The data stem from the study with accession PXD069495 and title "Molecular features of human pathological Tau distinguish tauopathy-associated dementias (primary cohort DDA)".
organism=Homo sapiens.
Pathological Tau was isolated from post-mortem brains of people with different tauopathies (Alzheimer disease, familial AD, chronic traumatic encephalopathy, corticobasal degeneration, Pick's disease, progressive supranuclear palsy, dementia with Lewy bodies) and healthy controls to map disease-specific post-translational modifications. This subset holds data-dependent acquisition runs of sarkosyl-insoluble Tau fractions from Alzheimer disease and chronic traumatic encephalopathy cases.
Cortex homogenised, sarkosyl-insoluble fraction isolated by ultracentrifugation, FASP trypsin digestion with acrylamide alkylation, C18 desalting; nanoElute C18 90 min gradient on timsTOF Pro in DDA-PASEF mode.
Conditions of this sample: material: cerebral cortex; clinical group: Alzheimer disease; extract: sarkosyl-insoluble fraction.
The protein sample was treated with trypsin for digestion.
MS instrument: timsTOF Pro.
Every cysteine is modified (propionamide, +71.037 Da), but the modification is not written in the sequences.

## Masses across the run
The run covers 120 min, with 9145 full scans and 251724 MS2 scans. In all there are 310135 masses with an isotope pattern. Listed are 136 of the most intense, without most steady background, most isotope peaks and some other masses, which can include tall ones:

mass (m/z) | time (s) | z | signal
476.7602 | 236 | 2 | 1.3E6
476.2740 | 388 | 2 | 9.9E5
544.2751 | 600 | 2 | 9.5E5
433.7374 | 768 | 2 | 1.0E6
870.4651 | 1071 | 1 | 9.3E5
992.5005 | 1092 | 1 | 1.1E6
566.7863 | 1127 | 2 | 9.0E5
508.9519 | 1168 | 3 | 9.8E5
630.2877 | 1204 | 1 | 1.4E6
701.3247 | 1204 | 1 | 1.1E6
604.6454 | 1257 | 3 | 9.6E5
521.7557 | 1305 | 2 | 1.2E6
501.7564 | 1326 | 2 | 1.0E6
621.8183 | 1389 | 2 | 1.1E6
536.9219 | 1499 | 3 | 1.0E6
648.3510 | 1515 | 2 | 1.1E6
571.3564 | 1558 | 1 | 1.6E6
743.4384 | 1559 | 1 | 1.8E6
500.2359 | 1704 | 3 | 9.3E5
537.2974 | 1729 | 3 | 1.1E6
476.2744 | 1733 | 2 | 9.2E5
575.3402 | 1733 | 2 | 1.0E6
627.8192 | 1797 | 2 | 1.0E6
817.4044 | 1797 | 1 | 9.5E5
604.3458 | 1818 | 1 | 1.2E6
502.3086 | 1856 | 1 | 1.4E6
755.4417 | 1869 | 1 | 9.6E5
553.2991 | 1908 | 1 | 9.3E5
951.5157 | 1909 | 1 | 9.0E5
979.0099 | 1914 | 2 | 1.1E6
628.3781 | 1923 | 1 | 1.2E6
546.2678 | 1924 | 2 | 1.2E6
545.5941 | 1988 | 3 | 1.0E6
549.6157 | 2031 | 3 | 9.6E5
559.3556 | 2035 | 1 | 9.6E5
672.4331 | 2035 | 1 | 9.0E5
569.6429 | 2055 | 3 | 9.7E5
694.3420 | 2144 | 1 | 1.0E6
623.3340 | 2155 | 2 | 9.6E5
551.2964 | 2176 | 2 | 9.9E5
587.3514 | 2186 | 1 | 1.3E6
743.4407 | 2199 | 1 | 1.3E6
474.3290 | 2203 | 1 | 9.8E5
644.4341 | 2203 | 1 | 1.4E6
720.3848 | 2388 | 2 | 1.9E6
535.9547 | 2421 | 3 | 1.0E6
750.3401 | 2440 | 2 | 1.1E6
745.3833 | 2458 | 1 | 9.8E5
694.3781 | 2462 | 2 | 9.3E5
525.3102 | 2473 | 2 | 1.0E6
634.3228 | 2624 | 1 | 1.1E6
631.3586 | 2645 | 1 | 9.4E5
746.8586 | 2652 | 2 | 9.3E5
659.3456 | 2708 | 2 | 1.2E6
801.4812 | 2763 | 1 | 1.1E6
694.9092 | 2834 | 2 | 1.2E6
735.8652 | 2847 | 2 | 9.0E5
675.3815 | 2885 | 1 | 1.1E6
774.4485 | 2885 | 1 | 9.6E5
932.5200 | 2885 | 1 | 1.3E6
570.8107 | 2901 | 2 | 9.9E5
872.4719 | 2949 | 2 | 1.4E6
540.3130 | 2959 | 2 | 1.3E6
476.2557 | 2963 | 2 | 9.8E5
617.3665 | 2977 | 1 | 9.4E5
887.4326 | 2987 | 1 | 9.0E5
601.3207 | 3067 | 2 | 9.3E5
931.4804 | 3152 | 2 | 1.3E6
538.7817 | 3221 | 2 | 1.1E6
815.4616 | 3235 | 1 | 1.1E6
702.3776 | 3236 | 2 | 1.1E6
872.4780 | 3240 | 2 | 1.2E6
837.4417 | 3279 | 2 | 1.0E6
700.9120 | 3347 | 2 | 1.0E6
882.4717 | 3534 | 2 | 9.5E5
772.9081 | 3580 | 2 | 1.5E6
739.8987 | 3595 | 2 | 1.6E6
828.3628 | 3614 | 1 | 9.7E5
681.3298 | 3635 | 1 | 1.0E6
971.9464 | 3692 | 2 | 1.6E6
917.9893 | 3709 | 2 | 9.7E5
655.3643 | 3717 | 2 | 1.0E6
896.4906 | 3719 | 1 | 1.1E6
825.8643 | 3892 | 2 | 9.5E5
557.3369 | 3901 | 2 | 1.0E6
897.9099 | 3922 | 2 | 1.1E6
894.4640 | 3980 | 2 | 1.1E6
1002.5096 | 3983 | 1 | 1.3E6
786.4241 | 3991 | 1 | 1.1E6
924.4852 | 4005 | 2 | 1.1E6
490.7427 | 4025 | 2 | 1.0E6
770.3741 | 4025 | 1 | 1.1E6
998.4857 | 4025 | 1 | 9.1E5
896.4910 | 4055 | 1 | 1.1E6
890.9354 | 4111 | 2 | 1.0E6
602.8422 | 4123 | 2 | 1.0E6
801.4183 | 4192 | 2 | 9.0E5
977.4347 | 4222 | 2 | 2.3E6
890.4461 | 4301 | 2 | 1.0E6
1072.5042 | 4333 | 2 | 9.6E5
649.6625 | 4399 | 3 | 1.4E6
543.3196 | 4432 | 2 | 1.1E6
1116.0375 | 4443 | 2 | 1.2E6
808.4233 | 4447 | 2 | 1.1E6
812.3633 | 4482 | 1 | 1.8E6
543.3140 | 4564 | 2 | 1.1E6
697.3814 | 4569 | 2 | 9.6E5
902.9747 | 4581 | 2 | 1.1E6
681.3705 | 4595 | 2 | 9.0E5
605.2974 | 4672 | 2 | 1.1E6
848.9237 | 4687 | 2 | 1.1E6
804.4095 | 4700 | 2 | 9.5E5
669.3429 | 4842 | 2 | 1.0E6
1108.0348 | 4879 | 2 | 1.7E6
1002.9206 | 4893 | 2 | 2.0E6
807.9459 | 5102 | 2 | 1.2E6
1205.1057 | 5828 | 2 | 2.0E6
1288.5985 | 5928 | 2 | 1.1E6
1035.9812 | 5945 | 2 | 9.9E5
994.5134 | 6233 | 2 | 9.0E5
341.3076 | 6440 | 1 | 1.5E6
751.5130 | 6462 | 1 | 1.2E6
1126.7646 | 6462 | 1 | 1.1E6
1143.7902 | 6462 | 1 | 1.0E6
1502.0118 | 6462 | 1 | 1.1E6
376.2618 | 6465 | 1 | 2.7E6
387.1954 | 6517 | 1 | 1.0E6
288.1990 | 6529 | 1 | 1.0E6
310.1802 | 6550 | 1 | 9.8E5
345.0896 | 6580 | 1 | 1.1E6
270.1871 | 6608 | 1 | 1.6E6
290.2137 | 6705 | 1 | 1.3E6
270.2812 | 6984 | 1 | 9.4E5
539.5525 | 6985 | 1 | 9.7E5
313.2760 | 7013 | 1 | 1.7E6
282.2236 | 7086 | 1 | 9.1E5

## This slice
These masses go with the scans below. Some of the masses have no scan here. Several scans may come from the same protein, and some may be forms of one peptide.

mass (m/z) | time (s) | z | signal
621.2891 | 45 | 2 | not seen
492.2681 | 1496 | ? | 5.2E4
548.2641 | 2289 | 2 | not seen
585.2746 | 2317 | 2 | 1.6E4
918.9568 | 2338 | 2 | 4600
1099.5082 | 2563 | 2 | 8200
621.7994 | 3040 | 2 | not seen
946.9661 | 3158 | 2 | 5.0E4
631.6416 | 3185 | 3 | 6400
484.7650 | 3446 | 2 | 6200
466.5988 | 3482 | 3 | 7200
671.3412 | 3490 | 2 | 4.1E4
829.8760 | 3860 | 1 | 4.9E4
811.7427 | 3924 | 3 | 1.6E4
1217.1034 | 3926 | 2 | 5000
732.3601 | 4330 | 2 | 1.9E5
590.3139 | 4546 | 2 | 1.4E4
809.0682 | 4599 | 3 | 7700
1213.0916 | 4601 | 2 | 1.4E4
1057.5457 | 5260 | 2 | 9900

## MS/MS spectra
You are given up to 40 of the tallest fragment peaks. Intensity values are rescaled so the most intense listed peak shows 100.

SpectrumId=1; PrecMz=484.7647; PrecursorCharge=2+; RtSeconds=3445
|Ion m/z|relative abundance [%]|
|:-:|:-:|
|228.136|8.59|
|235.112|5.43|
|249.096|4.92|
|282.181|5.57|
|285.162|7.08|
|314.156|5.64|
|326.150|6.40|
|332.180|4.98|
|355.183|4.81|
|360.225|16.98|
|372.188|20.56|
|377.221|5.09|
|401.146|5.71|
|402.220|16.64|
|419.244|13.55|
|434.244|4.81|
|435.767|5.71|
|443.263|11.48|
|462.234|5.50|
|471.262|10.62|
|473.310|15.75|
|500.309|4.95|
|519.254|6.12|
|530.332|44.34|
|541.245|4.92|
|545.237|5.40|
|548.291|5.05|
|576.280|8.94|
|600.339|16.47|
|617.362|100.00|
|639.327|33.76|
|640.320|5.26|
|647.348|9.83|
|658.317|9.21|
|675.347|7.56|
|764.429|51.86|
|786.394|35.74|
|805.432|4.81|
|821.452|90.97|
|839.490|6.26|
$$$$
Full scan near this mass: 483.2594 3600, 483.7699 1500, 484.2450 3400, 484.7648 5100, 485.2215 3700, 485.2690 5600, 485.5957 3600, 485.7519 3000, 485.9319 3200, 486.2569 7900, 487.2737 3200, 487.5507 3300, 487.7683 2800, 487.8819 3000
Fragment assignments: 360.225 = y(3) +NVK | 473.310 = y(4) +L | 530.332 = y(5) +G | 617.362 = y(6) +S | 764.429 = y(7) +F | 821.452 = y(8) +G | 600.339 = y(6)-NH3 | 402.220 = y(8)-H2O++ | 228.136 = int. LN | 372.188 = int. SGLN
Rank 1: FGFSGLNVK (confidence 99%)
Source protein: Cytoskeleton-associated protein 5 (CKAP5, Q14008)

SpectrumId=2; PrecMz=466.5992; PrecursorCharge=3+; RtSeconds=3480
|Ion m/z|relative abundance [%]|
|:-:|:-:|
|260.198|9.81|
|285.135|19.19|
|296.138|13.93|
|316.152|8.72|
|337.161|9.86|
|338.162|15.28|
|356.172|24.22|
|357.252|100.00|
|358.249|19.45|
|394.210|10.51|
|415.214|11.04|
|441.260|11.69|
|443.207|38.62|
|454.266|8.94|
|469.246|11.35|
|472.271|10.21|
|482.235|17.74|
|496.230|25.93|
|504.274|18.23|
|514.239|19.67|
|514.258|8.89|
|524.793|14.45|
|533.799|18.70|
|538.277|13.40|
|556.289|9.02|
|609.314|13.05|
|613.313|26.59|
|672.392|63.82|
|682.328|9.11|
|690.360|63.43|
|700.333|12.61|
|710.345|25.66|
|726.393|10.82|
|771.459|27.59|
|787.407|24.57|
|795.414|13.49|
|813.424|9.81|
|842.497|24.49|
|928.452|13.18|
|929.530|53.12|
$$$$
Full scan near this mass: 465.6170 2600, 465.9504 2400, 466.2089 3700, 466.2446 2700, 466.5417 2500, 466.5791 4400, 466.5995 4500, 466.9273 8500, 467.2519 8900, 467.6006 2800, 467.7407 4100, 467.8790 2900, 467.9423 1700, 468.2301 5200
Fragment assignments: 260.198 = y(2) +IK | 357.252 = y(3) +P | 472.271 = y(4) +D | 672.392 = y(6) +SL | 771.459 = y(7) +V | 842.497 = y(8) +A | 929.530 = y(9) +S | 533.799 = y(10)++ +H | 556.289 = b(5) | 726.393 = b(7) +AV | 813.424 = b(8) +S | 454.266 = y(4)-H2O | 524.793 = y(10)-H2O++ | 538.277 = b(5)-H2O | 609.314 = b(6)-H2O | 795.414 = b(8)-H2O | 285.135 = int. FH | 296.138 = int. HSA | 316.152 = int. SLD | 356.172 = int. AFH | 443.207 = int. AFHS
Rank 1: IAFHSAVSLDPIK (confidence 99%)
Source protein: Serine-threonine kinase receptor-associated protein (STRAP, Q9Y3F4)

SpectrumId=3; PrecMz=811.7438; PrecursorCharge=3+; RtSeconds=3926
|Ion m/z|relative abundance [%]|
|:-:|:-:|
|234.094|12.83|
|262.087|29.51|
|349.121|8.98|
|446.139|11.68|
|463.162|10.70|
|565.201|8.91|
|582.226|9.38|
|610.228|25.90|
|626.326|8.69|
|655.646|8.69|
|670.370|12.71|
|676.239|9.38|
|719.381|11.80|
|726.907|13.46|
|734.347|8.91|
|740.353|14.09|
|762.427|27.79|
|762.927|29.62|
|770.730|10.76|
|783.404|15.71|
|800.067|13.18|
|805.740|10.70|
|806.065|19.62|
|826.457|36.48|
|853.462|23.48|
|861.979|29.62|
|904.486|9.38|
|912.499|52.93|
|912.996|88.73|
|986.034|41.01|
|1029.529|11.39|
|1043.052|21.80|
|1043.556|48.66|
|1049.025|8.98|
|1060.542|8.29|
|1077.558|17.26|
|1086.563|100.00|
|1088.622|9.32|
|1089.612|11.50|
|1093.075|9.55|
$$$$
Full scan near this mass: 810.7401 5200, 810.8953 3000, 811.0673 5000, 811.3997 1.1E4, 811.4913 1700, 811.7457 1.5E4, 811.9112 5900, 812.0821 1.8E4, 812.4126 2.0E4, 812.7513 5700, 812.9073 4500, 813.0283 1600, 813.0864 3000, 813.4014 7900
Fragment assignments: 1088.622 = y(10) | 670.370 = y(12)++ +NH | 726.907 = y(13)++ +L | 762.427 = y(14)++ +A | 826.457 = y(15)++ +Q | 861.979 = y(16)++ +A | 912.499 = y(17)++ +T | 986.034 = y(18)++ +F | 1043.052 = y(19)++ +N | 1086.563 = y(20)++ +S | 262.087 = b(2) +SC | 349.121 = b(3) +S | 463.162 = b(4) +N | 610.228 = b(5) +F | 853.462 = y(16)-NH3++ | 1077.558 = y(20)-H2O++ | 446.139 = b(4)-NH3 | 234.094 = a(2) | 805.740 = p-H2O+++ | 806.065 = p-NH3+++ | 762.927 = y(14)++ M+1 | 912.996 = y(17)++ M+1 | 1043.556 = y(19)++ M+1
Rank 1: SCSNFTAQALNHGTETEVLLVK (confidence 90%)
Source protein: Tripartite motif-containing protein 2 (TRIM2, Q9C040)

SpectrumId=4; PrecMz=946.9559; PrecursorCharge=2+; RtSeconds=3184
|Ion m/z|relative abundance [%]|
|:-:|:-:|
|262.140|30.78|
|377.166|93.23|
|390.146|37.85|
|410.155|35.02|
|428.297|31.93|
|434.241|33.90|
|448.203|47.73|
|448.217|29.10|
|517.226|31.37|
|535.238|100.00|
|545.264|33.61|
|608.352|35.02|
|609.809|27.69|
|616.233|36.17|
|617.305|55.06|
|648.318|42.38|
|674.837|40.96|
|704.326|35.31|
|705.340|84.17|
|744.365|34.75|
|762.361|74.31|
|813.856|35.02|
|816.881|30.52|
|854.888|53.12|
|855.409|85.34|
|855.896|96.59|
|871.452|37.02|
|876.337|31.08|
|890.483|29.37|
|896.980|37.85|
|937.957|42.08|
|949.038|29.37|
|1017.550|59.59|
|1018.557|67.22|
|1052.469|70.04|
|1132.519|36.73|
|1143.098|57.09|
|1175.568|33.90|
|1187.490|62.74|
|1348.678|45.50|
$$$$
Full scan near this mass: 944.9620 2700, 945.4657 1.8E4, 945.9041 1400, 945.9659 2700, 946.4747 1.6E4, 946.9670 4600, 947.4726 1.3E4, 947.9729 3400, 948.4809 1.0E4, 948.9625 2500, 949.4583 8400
Fragment assignments: 262.140 = y(2) +DK | 377.166 = y(3) +D | 448.203 = y(4) +A | 535.238 = y(5) +S | 648.318 = y(6) +L | 1017.550 = y(9) +KQI | 1348.678 = y(12) +SED | 674.837 = y(12)++ | 854.888 = y(14)++ +WC | 545.264 = b(4) | 1132.519 = b(9) | 517.226 = y(5)-H2O | 744.365 = y(7)-NH3 | 871.452 = y(8)-H2O | 937.957 = p-H2O++ | 1018.557 = y(9) M+1
Rank 1: ALWCSEDKQILSADDK (confidence 99%)
Source protein: Serine-threonine kinase receptor-associated protein (STRAP, Q9Y3F4)

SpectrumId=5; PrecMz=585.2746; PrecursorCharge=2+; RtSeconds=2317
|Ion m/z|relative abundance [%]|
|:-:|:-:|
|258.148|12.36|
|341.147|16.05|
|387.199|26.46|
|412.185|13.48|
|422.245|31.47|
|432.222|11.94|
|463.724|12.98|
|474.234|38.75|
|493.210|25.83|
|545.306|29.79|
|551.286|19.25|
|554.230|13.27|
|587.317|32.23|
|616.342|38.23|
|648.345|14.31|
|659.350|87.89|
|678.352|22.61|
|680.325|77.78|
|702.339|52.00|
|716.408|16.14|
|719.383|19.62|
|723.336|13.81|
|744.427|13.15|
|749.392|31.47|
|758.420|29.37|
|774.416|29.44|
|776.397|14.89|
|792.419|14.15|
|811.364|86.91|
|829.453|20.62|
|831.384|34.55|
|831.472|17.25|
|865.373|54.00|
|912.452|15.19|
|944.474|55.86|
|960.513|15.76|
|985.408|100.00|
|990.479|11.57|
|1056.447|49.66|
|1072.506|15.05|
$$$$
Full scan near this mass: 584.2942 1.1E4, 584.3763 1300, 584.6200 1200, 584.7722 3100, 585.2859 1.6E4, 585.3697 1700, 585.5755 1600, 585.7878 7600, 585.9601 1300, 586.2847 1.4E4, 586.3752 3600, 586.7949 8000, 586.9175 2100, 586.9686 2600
Fragment assignments: 422.245 = y(3) +FQK | 551.286 = y(4) +E | 680.325 = y(5) +E | 811.364 = y(6) +M | 985.408 = y(7) +C | 493.210 = y(7)++ | 1056.447 = y(8) +A | 258.148 = y(2)-NH3
Rank 1: LACMEEFQK (confidence 99%)
Source protein: Cytoskeleton-associated protein 5 (CKAP5, Q14008)

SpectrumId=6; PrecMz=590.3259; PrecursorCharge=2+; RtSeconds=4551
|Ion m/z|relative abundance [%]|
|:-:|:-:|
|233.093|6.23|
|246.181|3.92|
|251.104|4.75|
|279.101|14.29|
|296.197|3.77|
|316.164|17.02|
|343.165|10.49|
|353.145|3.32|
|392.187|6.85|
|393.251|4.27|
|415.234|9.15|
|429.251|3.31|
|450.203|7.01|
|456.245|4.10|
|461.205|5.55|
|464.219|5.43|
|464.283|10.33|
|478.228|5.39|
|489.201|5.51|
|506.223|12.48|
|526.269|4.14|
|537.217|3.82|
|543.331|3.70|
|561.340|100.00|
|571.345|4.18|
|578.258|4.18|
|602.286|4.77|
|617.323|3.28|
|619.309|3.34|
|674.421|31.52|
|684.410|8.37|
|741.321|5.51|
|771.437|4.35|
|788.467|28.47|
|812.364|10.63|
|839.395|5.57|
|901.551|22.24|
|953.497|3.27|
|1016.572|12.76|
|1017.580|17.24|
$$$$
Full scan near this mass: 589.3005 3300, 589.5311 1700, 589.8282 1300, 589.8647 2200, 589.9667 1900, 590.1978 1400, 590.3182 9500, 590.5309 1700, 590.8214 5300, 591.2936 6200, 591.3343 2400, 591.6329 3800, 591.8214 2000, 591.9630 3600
Fragment assignments: 246.181 = y(2) +VK | 393.251 = y(3) +F | 464.283 = y(4) +A | 561.340 = y(5) +P | 674.421 = y(6) +I | 788.467 = y(7) +N | 901.551 = y(8) +L | 1016.572 = y(9) +D | 279.101 = b(2) +YD | 392.187 = b(3) +L | 506.223 = b(4) +N | 619.309 = b(5) +I | 771.437 = y(7)-NH3 | 489.201 = b(4)-NH3 | 602.286 = b(5)-NH3 | 251.104 = a(2) | 478.228 = a(4) | 316.164 = int. PAF | 415.234 = int. PAFV | 429.251 = int. IPAF | 456.245 = int. DLNI
Rank 1: YDLNIPAFVK (confidence 99%)
Source protein: Cytoplasmic protein NCK2 (NCK2, O43639)

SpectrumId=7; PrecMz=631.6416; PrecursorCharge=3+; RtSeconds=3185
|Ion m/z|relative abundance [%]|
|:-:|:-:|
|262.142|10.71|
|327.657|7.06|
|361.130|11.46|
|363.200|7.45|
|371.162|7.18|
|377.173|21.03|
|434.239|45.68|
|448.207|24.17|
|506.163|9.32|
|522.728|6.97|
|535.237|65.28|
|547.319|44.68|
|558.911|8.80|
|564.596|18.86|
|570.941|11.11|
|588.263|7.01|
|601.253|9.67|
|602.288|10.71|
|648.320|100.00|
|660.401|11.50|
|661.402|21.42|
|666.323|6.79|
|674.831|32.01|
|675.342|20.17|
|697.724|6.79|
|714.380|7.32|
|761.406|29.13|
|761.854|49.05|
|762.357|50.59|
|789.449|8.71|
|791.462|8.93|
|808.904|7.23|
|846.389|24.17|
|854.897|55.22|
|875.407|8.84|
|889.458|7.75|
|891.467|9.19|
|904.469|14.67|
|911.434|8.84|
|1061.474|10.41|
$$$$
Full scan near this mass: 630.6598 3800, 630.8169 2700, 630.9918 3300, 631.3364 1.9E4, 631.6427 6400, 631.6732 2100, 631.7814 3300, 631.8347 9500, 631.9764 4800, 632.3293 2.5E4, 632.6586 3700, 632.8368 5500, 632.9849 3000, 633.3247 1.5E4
Same neutral mass as scan 4, at another charge and at about the same time. Shared peaks include scan 4's y(2), y(3), y(4), y(5), y(6), y(12)++ and y(14)++.
Fragment assignments: 262.142 = y(2) +DK | 377.173 = y(3) +D | 448.207 = y(4) +A | 535.237 = y(5) +S | 648.320 = y(6) +L | 761.406 = y(7) +I | 889.458 = y(8) +Q | 674.831 = y(12)++ | 761.854 = y(13)++ +C | 854.897 = y(14)++ +W | 911.434 = y(15)++ +L | 666.323 = y(12)-NH3++ | 846.389 = y(14)-NH3++ | 361.130 = int. WC | 762.357 = y(13)++ M+1
Rank 1: ALWCSEDKQILSADDK (confidence 99%)
Source protein: Serine-threonine kinase receptor-associated protein (STRAP, Q9Y3F4)
Likely also present: LKQQMLDQDELLASTR, 3+, precursor 630.33. Ions: 363.200 = y(3) | 434.239 = y(4) | 547.319 = y(5) | 660.401 = y(6) | 789.449 = y(7) | 904.469 = y(8)

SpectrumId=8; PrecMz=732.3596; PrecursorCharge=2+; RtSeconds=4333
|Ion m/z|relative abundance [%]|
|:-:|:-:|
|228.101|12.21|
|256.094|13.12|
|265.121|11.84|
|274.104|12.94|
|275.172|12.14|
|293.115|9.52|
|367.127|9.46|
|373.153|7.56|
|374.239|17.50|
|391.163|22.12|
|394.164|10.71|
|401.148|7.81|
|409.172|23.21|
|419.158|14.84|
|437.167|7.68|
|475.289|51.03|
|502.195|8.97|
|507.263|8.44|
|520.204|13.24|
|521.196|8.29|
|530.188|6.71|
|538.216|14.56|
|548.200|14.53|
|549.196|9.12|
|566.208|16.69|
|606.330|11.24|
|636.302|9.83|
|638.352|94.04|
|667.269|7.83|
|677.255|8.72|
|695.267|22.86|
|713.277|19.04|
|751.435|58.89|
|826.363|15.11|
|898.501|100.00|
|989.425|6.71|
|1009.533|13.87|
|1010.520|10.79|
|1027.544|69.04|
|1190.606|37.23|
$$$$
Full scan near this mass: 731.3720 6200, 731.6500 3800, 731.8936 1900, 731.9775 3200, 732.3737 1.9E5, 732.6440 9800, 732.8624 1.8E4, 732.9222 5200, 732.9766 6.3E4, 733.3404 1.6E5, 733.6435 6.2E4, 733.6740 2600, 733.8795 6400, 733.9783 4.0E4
Fragment assignments: 275.172 = y(2) +QK | 374.239 = y(3) +V | 475.289 = y(4) +T | 638.352 = y(5) +Y | 751.435 = y(6) +L | 898.501 = y(7) +F | 1027.544 = y(8) +E | 1190.606 = y(9) +Y | 274.104 = b(3) +N(deam)GT | 437.167 = b(4) +Y | 566.208 = b(5) +E | 713.277 = b(6) +F | 826.363 = b(7) +L | 989.425 = b(8) +Y | 1009.533 = y(8)-H2O | 1010.520 = y(8)-NH3 | 256.094 = b(3)-H2O | 419.158 = b(4)-H2O | 548.200 = b(5)-H2O | 695.267 = b(6)-H2O | 409.172 = a(4) | 538.216 = a(5) | 293.115 = int. YE | 394.164 = int. TYE
Rank 1: N(deam)GTYEFLYTVQK (confidence 99%)
Source protein: Tripartite motif-containing protein 2 (TRIM2, Q9C040)

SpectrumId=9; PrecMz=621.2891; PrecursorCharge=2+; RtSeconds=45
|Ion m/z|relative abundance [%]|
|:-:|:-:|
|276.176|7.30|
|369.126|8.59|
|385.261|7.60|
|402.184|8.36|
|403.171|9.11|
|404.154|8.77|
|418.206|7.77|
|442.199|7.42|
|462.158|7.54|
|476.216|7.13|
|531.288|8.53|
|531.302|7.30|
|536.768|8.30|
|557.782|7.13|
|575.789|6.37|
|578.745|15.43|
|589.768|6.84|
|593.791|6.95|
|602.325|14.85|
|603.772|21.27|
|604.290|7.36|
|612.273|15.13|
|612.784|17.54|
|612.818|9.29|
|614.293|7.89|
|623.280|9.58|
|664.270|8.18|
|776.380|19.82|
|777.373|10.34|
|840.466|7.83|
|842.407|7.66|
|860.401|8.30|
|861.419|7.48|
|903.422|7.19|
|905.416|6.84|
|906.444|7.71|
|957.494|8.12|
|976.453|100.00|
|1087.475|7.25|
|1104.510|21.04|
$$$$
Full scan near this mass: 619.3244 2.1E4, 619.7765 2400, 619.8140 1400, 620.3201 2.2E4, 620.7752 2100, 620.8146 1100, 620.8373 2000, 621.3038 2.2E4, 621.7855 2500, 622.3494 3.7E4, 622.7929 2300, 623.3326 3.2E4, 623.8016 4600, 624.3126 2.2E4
Fragment assignments: 418.206 = y(3) +NER | 531.288 = y(4) +L | 602.325 = y(5) +A | 776.380 = y(6) +C | 905.416 = y(7) +E | 976.453 = y(8) +A | 1104.510 = y(9) +Q | 1087.475 = y(9)-NH3
Rank 1: HQAECALNER (confidence 99%)
Source protein: Cytoplasmic protein NCK2 (NCK2, O43639)

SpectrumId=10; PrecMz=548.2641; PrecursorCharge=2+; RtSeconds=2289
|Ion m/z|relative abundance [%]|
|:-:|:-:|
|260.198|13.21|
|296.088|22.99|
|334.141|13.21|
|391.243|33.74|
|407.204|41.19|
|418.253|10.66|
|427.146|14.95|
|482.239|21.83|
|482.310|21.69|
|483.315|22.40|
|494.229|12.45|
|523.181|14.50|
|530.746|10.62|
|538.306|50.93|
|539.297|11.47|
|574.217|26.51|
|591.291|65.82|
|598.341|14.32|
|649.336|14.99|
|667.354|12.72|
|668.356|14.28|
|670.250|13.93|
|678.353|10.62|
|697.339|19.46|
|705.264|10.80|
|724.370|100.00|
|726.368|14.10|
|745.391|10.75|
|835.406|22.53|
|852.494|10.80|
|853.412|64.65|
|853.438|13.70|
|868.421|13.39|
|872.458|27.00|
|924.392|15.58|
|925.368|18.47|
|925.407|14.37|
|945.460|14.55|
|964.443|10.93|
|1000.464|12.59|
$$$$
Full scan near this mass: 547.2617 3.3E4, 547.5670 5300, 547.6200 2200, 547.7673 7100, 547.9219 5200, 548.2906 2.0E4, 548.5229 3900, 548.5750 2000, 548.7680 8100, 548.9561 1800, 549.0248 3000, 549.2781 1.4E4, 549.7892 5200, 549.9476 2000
Fragment assignments: 260.198 = y(2) +LK | 391.243 = y(3) +M | 538.306 = y(4) +F | 667.354 = y(5) +E | 724.370 = y(6) +G | 853.412 = y(7) +E | 649.336 = y(5)-H2O | 835.406 = y(7)-H2O | 964.443 = y(8)-NH3 | 482.239 = y(8)-H2O++ | 334.141 = int. GEF
Rank 1: NQEGEFMLK (confidence 99%)
Source protein: Tripartite motif-containing protein 2 (TRIM2, Q9C040)

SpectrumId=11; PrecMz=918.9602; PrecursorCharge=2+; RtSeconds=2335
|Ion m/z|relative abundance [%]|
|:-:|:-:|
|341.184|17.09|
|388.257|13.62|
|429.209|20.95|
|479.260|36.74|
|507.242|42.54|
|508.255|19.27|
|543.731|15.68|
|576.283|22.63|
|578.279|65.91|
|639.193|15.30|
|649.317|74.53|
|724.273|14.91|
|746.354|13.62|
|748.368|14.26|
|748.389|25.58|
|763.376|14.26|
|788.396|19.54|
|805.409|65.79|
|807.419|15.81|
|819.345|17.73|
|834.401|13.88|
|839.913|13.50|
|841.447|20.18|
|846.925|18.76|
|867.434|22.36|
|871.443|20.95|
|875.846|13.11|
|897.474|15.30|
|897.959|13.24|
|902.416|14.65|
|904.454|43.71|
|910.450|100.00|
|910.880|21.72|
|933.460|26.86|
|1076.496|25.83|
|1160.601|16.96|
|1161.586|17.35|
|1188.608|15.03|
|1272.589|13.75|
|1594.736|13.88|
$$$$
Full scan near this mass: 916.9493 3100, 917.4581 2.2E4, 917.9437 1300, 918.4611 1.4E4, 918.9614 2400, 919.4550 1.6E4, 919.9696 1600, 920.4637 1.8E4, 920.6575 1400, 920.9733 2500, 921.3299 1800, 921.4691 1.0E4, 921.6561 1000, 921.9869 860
Fragment assignments: 507.242 = y(5) | 578.279 = y(6) +A | 649.317 = y(7) +A | 748.389 = y(8) +V | 805.409 = y(9) +G | 933.460 = y(10) +Q | 1160.601 = y(12) +NL | 429.209 = b(4) | 576.283 = b(5) +F | 904.454 = b(8) +TNL | 1188.608 = b(11) +QGV | 508.255 = b(9)-NH3++ | 910.450 = p-NH3++
Rank 1: NKGEFTNLQGVAASTN(deam)GK (confidence 90%)
Source protein: Tripartite motif-containing protein 2 (TRIM2, Q9C040)

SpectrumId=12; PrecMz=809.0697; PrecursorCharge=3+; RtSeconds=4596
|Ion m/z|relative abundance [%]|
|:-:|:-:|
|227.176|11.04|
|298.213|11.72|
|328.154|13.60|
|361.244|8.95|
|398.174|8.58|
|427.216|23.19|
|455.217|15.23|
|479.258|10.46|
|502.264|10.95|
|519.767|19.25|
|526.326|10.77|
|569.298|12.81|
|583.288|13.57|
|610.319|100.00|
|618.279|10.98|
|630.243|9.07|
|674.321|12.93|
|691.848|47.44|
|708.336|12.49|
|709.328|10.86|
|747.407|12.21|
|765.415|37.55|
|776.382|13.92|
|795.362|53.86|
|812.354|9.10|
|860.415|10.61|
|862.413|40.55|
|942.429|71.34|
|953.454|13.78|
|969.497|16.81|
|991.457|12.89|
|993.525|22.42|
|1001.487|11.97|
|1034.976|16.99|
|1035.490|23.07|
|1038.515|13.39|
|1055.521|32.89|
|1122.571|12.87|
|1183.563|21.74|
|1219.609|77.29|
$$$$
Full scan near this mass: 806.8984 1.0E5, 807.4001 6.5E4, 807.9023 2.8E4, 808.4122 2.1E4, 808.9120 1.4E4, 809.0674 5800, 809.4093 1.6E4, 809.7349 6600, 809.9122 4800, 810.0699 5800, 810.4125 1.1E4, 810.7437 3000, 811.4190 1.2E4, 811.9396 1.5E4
Fragment assignments: 479.258 = y(4) | 708.336 = y(6) +ND | 795.362 = y(7) +S | 942.429 = y(8) +F | 1055.521 = y(9) +I | 1183.563 = y(10) +Q | 227.176 = b(2) +IL | 526.326 = b(5) +IAD | 969.497 = b(9) | 583.288 = y(10)-H2O++ | 298.213 = int. LIA
Rank 1: ILIADSNNQCVQIFSNDGQFK (confidence 90%)
Source protein: Tripartite motif-containing protein 2 (TRIM2, Q9C040)
Likely also present: SFYPEEVSSMVLTK, 2+, precursor 808.90. Ions: 361.244 = y(3) | 765.415 = y(7) | 993.525 = y(9) | 1122.571 = y(10)

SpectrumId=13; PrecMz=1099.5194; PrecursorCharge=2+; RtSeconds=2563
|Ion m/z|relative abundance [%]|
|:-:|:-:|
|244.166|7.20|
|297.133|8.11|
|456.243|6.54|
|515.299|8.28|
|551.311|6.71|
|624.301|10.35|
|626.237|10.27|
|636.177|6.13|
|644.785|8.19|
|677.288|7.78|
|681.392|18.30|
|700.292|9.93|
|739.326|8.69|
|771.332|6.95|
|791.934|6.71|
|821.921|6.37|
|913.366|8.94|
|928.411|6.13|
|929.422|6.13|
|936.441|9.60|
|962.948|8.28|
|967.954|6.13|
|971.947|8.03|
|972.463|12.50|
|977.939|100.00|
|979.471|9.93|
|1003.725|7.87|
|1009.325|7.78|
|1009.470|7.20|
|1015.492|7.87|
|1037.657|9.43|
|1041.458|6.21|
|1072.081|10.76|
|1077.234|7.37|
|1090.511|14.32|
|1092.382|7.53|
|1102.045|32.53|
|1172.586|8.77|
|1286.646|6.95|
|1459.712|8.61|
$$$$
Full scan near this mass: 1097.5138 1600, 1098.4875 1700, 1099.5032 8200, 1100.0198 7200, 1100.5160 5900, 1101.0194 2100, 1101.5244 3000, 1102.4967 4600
Fragment assignments: 244.166 = y(2) +PK | 456.243 = y(4) +PD | 681.392 = y(6) +PK | 1172.586 = y(11) | 1459.712 = y(13) +CI | 936.441 = y(17)++ | 971.947 = y(18)++ +A | 1015.492 = y(19)++ +S | 624.301 = b(7) | 739.326 = b(8) +D | 913.366 = b(9) +C | 977.939 = b(19)++ | 962.948 = y(18)-H2O++ | 1090.511 = p-H2O++
Rank 1: PASAPAEDCISSSTEPKPDPK (confidence 99%)
Source protein: Cytoskeleton-associated protein 5 (CKAP5, Q14008)

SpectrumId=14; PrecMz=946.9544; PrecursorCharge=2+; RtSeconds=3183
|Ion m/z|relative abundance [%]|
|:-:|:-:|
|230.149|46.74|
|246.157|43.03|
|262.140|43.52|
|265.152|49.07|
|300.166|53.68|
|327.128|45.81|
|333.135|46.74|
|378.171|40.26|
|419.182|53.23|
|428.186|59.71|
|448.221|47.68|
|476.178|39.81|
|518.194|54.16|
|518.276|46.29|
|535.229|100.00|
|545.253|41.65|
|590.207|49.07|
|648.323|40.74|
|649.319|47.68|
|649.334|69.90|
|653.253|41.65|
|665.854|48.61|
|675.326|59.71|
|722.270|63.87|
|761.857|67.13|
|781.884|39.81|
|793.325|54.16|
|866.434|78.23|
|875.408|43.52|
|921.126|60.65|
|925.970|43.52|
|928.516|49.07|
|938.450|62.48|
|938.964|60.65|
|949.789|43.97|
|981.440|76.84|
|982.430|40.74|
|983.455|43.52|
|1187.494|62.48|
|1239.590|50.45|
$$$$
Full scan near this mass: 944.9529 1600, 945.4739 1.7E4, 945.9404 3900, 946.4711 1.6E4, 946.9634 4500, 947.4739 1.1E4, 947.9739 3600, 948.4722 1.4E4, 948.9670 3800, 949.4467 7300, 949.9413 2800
The same precursor as scan 4 and at about the same time. The peaks in common include that scan's b(4), y(2), y(5) and y(6).
Fragment assignments: 262.140 = y(2) +DK | 535.229 = y(5) +SAD | 648.323 = y(6) +L | 761.857 = y(13)++ | 545.253 = b(4) | 938.450 = p-NH3++
Rank 1: ALWCSEDKQILSADDK (confidence 90%)
Source protein: Serine-threonine kinase receptor-associated protein (STRAP, Q9Y3F4)

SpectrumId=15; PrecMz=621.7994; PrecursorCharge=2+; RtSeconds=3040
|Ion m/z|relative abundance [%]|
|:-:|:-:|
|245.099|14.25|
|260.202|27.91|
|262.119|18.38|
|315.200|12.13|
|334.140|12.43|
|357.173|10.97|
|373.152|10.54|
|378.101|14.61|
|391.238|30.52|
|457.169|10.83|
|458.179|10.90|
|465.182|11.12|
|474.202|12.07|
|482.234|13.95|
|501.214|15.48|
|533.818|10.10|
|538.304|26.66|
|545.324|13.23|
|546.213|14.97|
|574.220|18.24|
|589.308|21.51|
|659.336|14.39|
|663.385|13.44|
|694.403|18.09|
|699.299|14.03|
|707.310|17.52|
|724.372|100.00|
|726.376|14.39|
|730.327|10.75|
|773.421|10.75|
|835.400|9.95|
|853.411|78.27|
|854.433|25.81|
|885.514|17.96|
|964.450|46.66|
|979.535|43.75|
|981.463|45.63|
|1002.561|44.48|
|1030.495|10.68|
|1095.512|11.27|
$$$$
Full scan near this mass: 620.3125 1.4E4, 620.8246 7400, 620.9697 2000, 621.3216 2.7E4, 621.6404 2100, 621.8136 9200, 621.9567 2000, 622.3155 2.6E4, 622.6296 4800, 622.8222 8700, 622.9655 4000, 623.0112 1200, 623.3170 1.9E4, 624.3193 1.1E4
Relative to scan 10, the neutral mass is about 147.07 Da heavier. The peaks in common include that scan's y(3), y(4), y(6) and y(7).
Fragment assignments: 391.238 = y(3) +MLK | 538.304 = y(4) +F | 724.372 = y(6) +GE | 853.411 = y(7) +E | 981.463 = y(8) +Q | 1095.512 = y(9) +N | 262.119 = b(2) +FN | 835.400 = y(7)-H2O | 964.450 = y(8)-NH3 | 482.234 = y(8)-H2O++ | 373.152 = b(3)-NH3 | 501.214 = b(4)-H2O | 334.140 = int. GEF | 465.182 = int. GEFM
Rank 1: FNQEGEFMLK (confidence 99%)
Source protein: Tripartite motif-containing protein 2 (TRIM2, Q9C040)

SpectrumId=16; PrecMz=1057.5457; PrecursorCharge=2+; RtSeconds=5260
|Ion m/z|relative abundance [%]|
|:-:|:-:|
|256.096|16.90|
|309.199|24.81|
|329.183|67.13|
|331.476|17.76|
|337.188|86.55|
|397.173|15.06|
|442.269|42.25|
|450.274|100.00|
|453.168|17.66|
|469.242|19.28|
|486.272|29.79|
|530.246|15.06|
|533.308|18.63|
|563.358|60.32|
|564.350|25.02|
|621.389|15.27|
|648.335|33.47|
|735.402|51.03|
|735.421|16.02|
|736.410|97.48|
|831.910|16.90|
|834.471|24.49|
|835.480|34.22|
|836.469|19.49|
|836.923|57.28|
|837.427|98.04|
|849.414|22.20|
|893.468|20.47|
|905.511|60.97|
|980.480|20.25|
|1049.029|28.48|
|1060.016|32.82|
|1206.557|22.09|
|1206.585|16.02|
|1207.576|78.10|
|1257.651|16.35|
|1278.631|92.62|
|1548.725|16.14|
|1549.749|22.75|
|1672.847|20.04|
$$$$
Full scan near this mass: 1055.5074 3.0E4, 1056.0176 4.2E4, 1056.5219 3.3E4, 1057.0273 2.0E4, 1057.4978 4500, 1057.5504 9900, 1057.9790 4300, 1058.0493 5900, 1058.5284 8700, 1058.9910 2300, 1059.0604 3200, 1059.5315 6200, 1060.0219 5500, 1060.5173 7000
Fragment assignments: 849.414 = y(7) | 1672.847 = y(14) | 836.923 = y(14)++ | 893.468 = y(15)++ +L | 329.183 = b(4) | 442.269 = b(5) +L | 837.427 = y(14)++ M+1
Rank 1: ASAVLPPTCIQLLDSSNWK (confidence 60%); alternatively something else (confidence 40%)
Source protein: Cytoskeleton-associated protein 5 (CKAP5, Q14008), if the peptide is right

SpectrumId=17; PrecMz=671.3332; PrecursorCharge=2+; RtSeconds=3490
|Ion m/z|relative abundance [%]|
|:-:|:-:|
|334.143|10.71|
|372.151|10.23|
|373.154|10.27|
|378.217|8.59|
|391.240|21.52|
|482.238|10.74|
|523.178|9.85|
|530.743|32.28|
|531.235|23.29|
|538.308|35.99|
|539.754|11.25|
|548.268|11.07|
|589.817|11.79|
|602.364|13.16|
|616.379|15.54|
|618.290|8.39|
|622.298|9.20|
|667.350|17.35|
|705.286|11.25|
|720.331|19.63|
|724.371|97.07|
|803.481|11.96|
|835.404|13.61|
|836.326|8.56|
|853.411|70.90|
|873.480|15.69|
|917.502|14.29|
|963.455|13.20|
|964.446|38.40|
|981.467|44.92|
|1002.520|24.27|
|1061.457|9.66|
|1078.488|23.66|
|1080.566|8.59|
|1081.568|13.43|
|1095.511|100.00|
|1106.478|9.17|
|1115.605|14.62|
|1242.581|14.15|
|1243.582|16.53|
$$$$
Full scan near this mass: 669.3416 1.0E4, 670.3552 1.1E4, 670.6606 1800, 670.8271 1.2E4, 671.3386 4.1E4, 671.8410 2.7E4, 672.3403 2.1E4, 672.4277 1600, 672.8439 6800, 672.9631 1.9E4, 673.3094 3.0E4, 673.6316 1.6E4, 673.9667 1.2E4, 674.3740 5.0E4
Against scan 15, the neutral mass is about 99.07 Da heavier. Shared peaks include scan 15's y(3), y(4), y(6), y(7), y(8) and y(9).
Fragment assignments: 391.240 = y(3) +MLK | 538.308 = y(4) +F | 667.350 = y(5) +E | 724.371 = y(6) +G | 853.411 = y(7) +E | 981.467 = y(8) +Q | 1095.511 = y(9) +N | 548.268 = y(9)++ | 1242.581 = y(10) +F | 618.290 = b(5) | 835.404 = y(7)-H2O | 963.455 = y(8)-H2O | 964.446 = y(8)-NH3 | 482.238 = y(8)-H2O++ | 1078.488 = y(9)-NH3 | 539.754 = y(9)-NH3++ | 334.143 = int. GEF | 372.151 = int. NQE | 1243.582 = y(10) M+1
Rank 1: VFNQEGEFMLK (confidence 99%)
Source protein: Tripartite motif-containing protein 2 (TRIM2, Q9C040)

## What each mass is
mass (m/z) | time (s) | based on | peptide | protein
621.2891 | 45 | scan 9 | HQAECALNER | NCK2
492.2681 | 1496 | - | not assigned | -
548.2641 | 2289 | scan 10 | NQEGEFMLK | TRIM2
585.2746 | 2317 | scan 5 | LACMEEFQK | CKAP5
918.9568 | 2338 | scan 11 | NKGEFTNLQGVAASTN(deam)GK | TRIM2
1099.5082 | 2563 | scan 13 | PASAPAEDCISSSTEPKPDPK | CKAP5
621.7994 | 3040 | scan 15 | FNQEGEFMLK | TRIM2
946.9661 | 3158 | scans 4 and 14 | ALWCSEDKQILSADDK | STRAP
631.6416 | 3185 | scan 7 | ALWCSEDKQILSADDK | STRAP
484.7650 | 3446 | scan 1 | FGFSGLNVK | CKAP5
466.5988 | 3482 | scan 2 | IAFHSAVSLDPIK | STRAP
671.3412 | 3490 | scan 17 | VFNQEGEFMLK | TRIM2
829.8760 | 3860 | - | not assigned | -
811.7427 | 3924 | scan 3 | SCSNFTAQALNHGTETEVLLVK | TRIM2
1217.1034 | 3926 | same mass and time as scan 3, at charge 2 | SCSNFTAQALNHGTETEVLLVK | TRIM2
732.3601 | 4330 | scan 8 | N(deam)GTYEFLYTVQK | TRIM2
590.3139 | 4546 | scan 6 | YDLNIPAFVK | NCK2
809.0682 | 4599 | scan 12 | ILIADSNNQCVQIFSNDGQFK | TRIM2
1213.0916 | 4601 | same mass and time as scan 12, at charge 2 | ILIADSNNQCVQIFSNDGQFK | TRIM2
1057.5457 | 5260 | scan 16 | ASAVLPPTCIQLLDSSNWK (uncertain) | CKAP5, if the peptide is right

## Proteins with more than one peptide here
- Scans 1, 5 and 13: 3 peptides of Cytoskeleton-associated protein 5 (CKAP5, Q14008). These scans cover residues 617-625, 746-754 and 1105-1125 of its 2032 residues. Scan 16 may belong here too.
- Scans 2, 4, 7 and 14: 2 peptides of Serine-threonine kinase receptor-associated protein (STRAP, Q9Y3F4). These scans cover residues 149-164 and 206-218 of its 350 residues.
- Scans 3, 8, 10, 11, 12, 15 and 17: 7 peptides of Tripartite motif-containing protein 2 (TRIM2, Q9C040). These scans cover residues 253-274, 386-397, 482-520 and 648-658 of its 744 residues.
- Scans 6 and 9: 2 peptides of Cytoplasmic protein NCK2 (NCK2, O43639). These scans cover residues 110-119 and 293-302 of its 380 residues.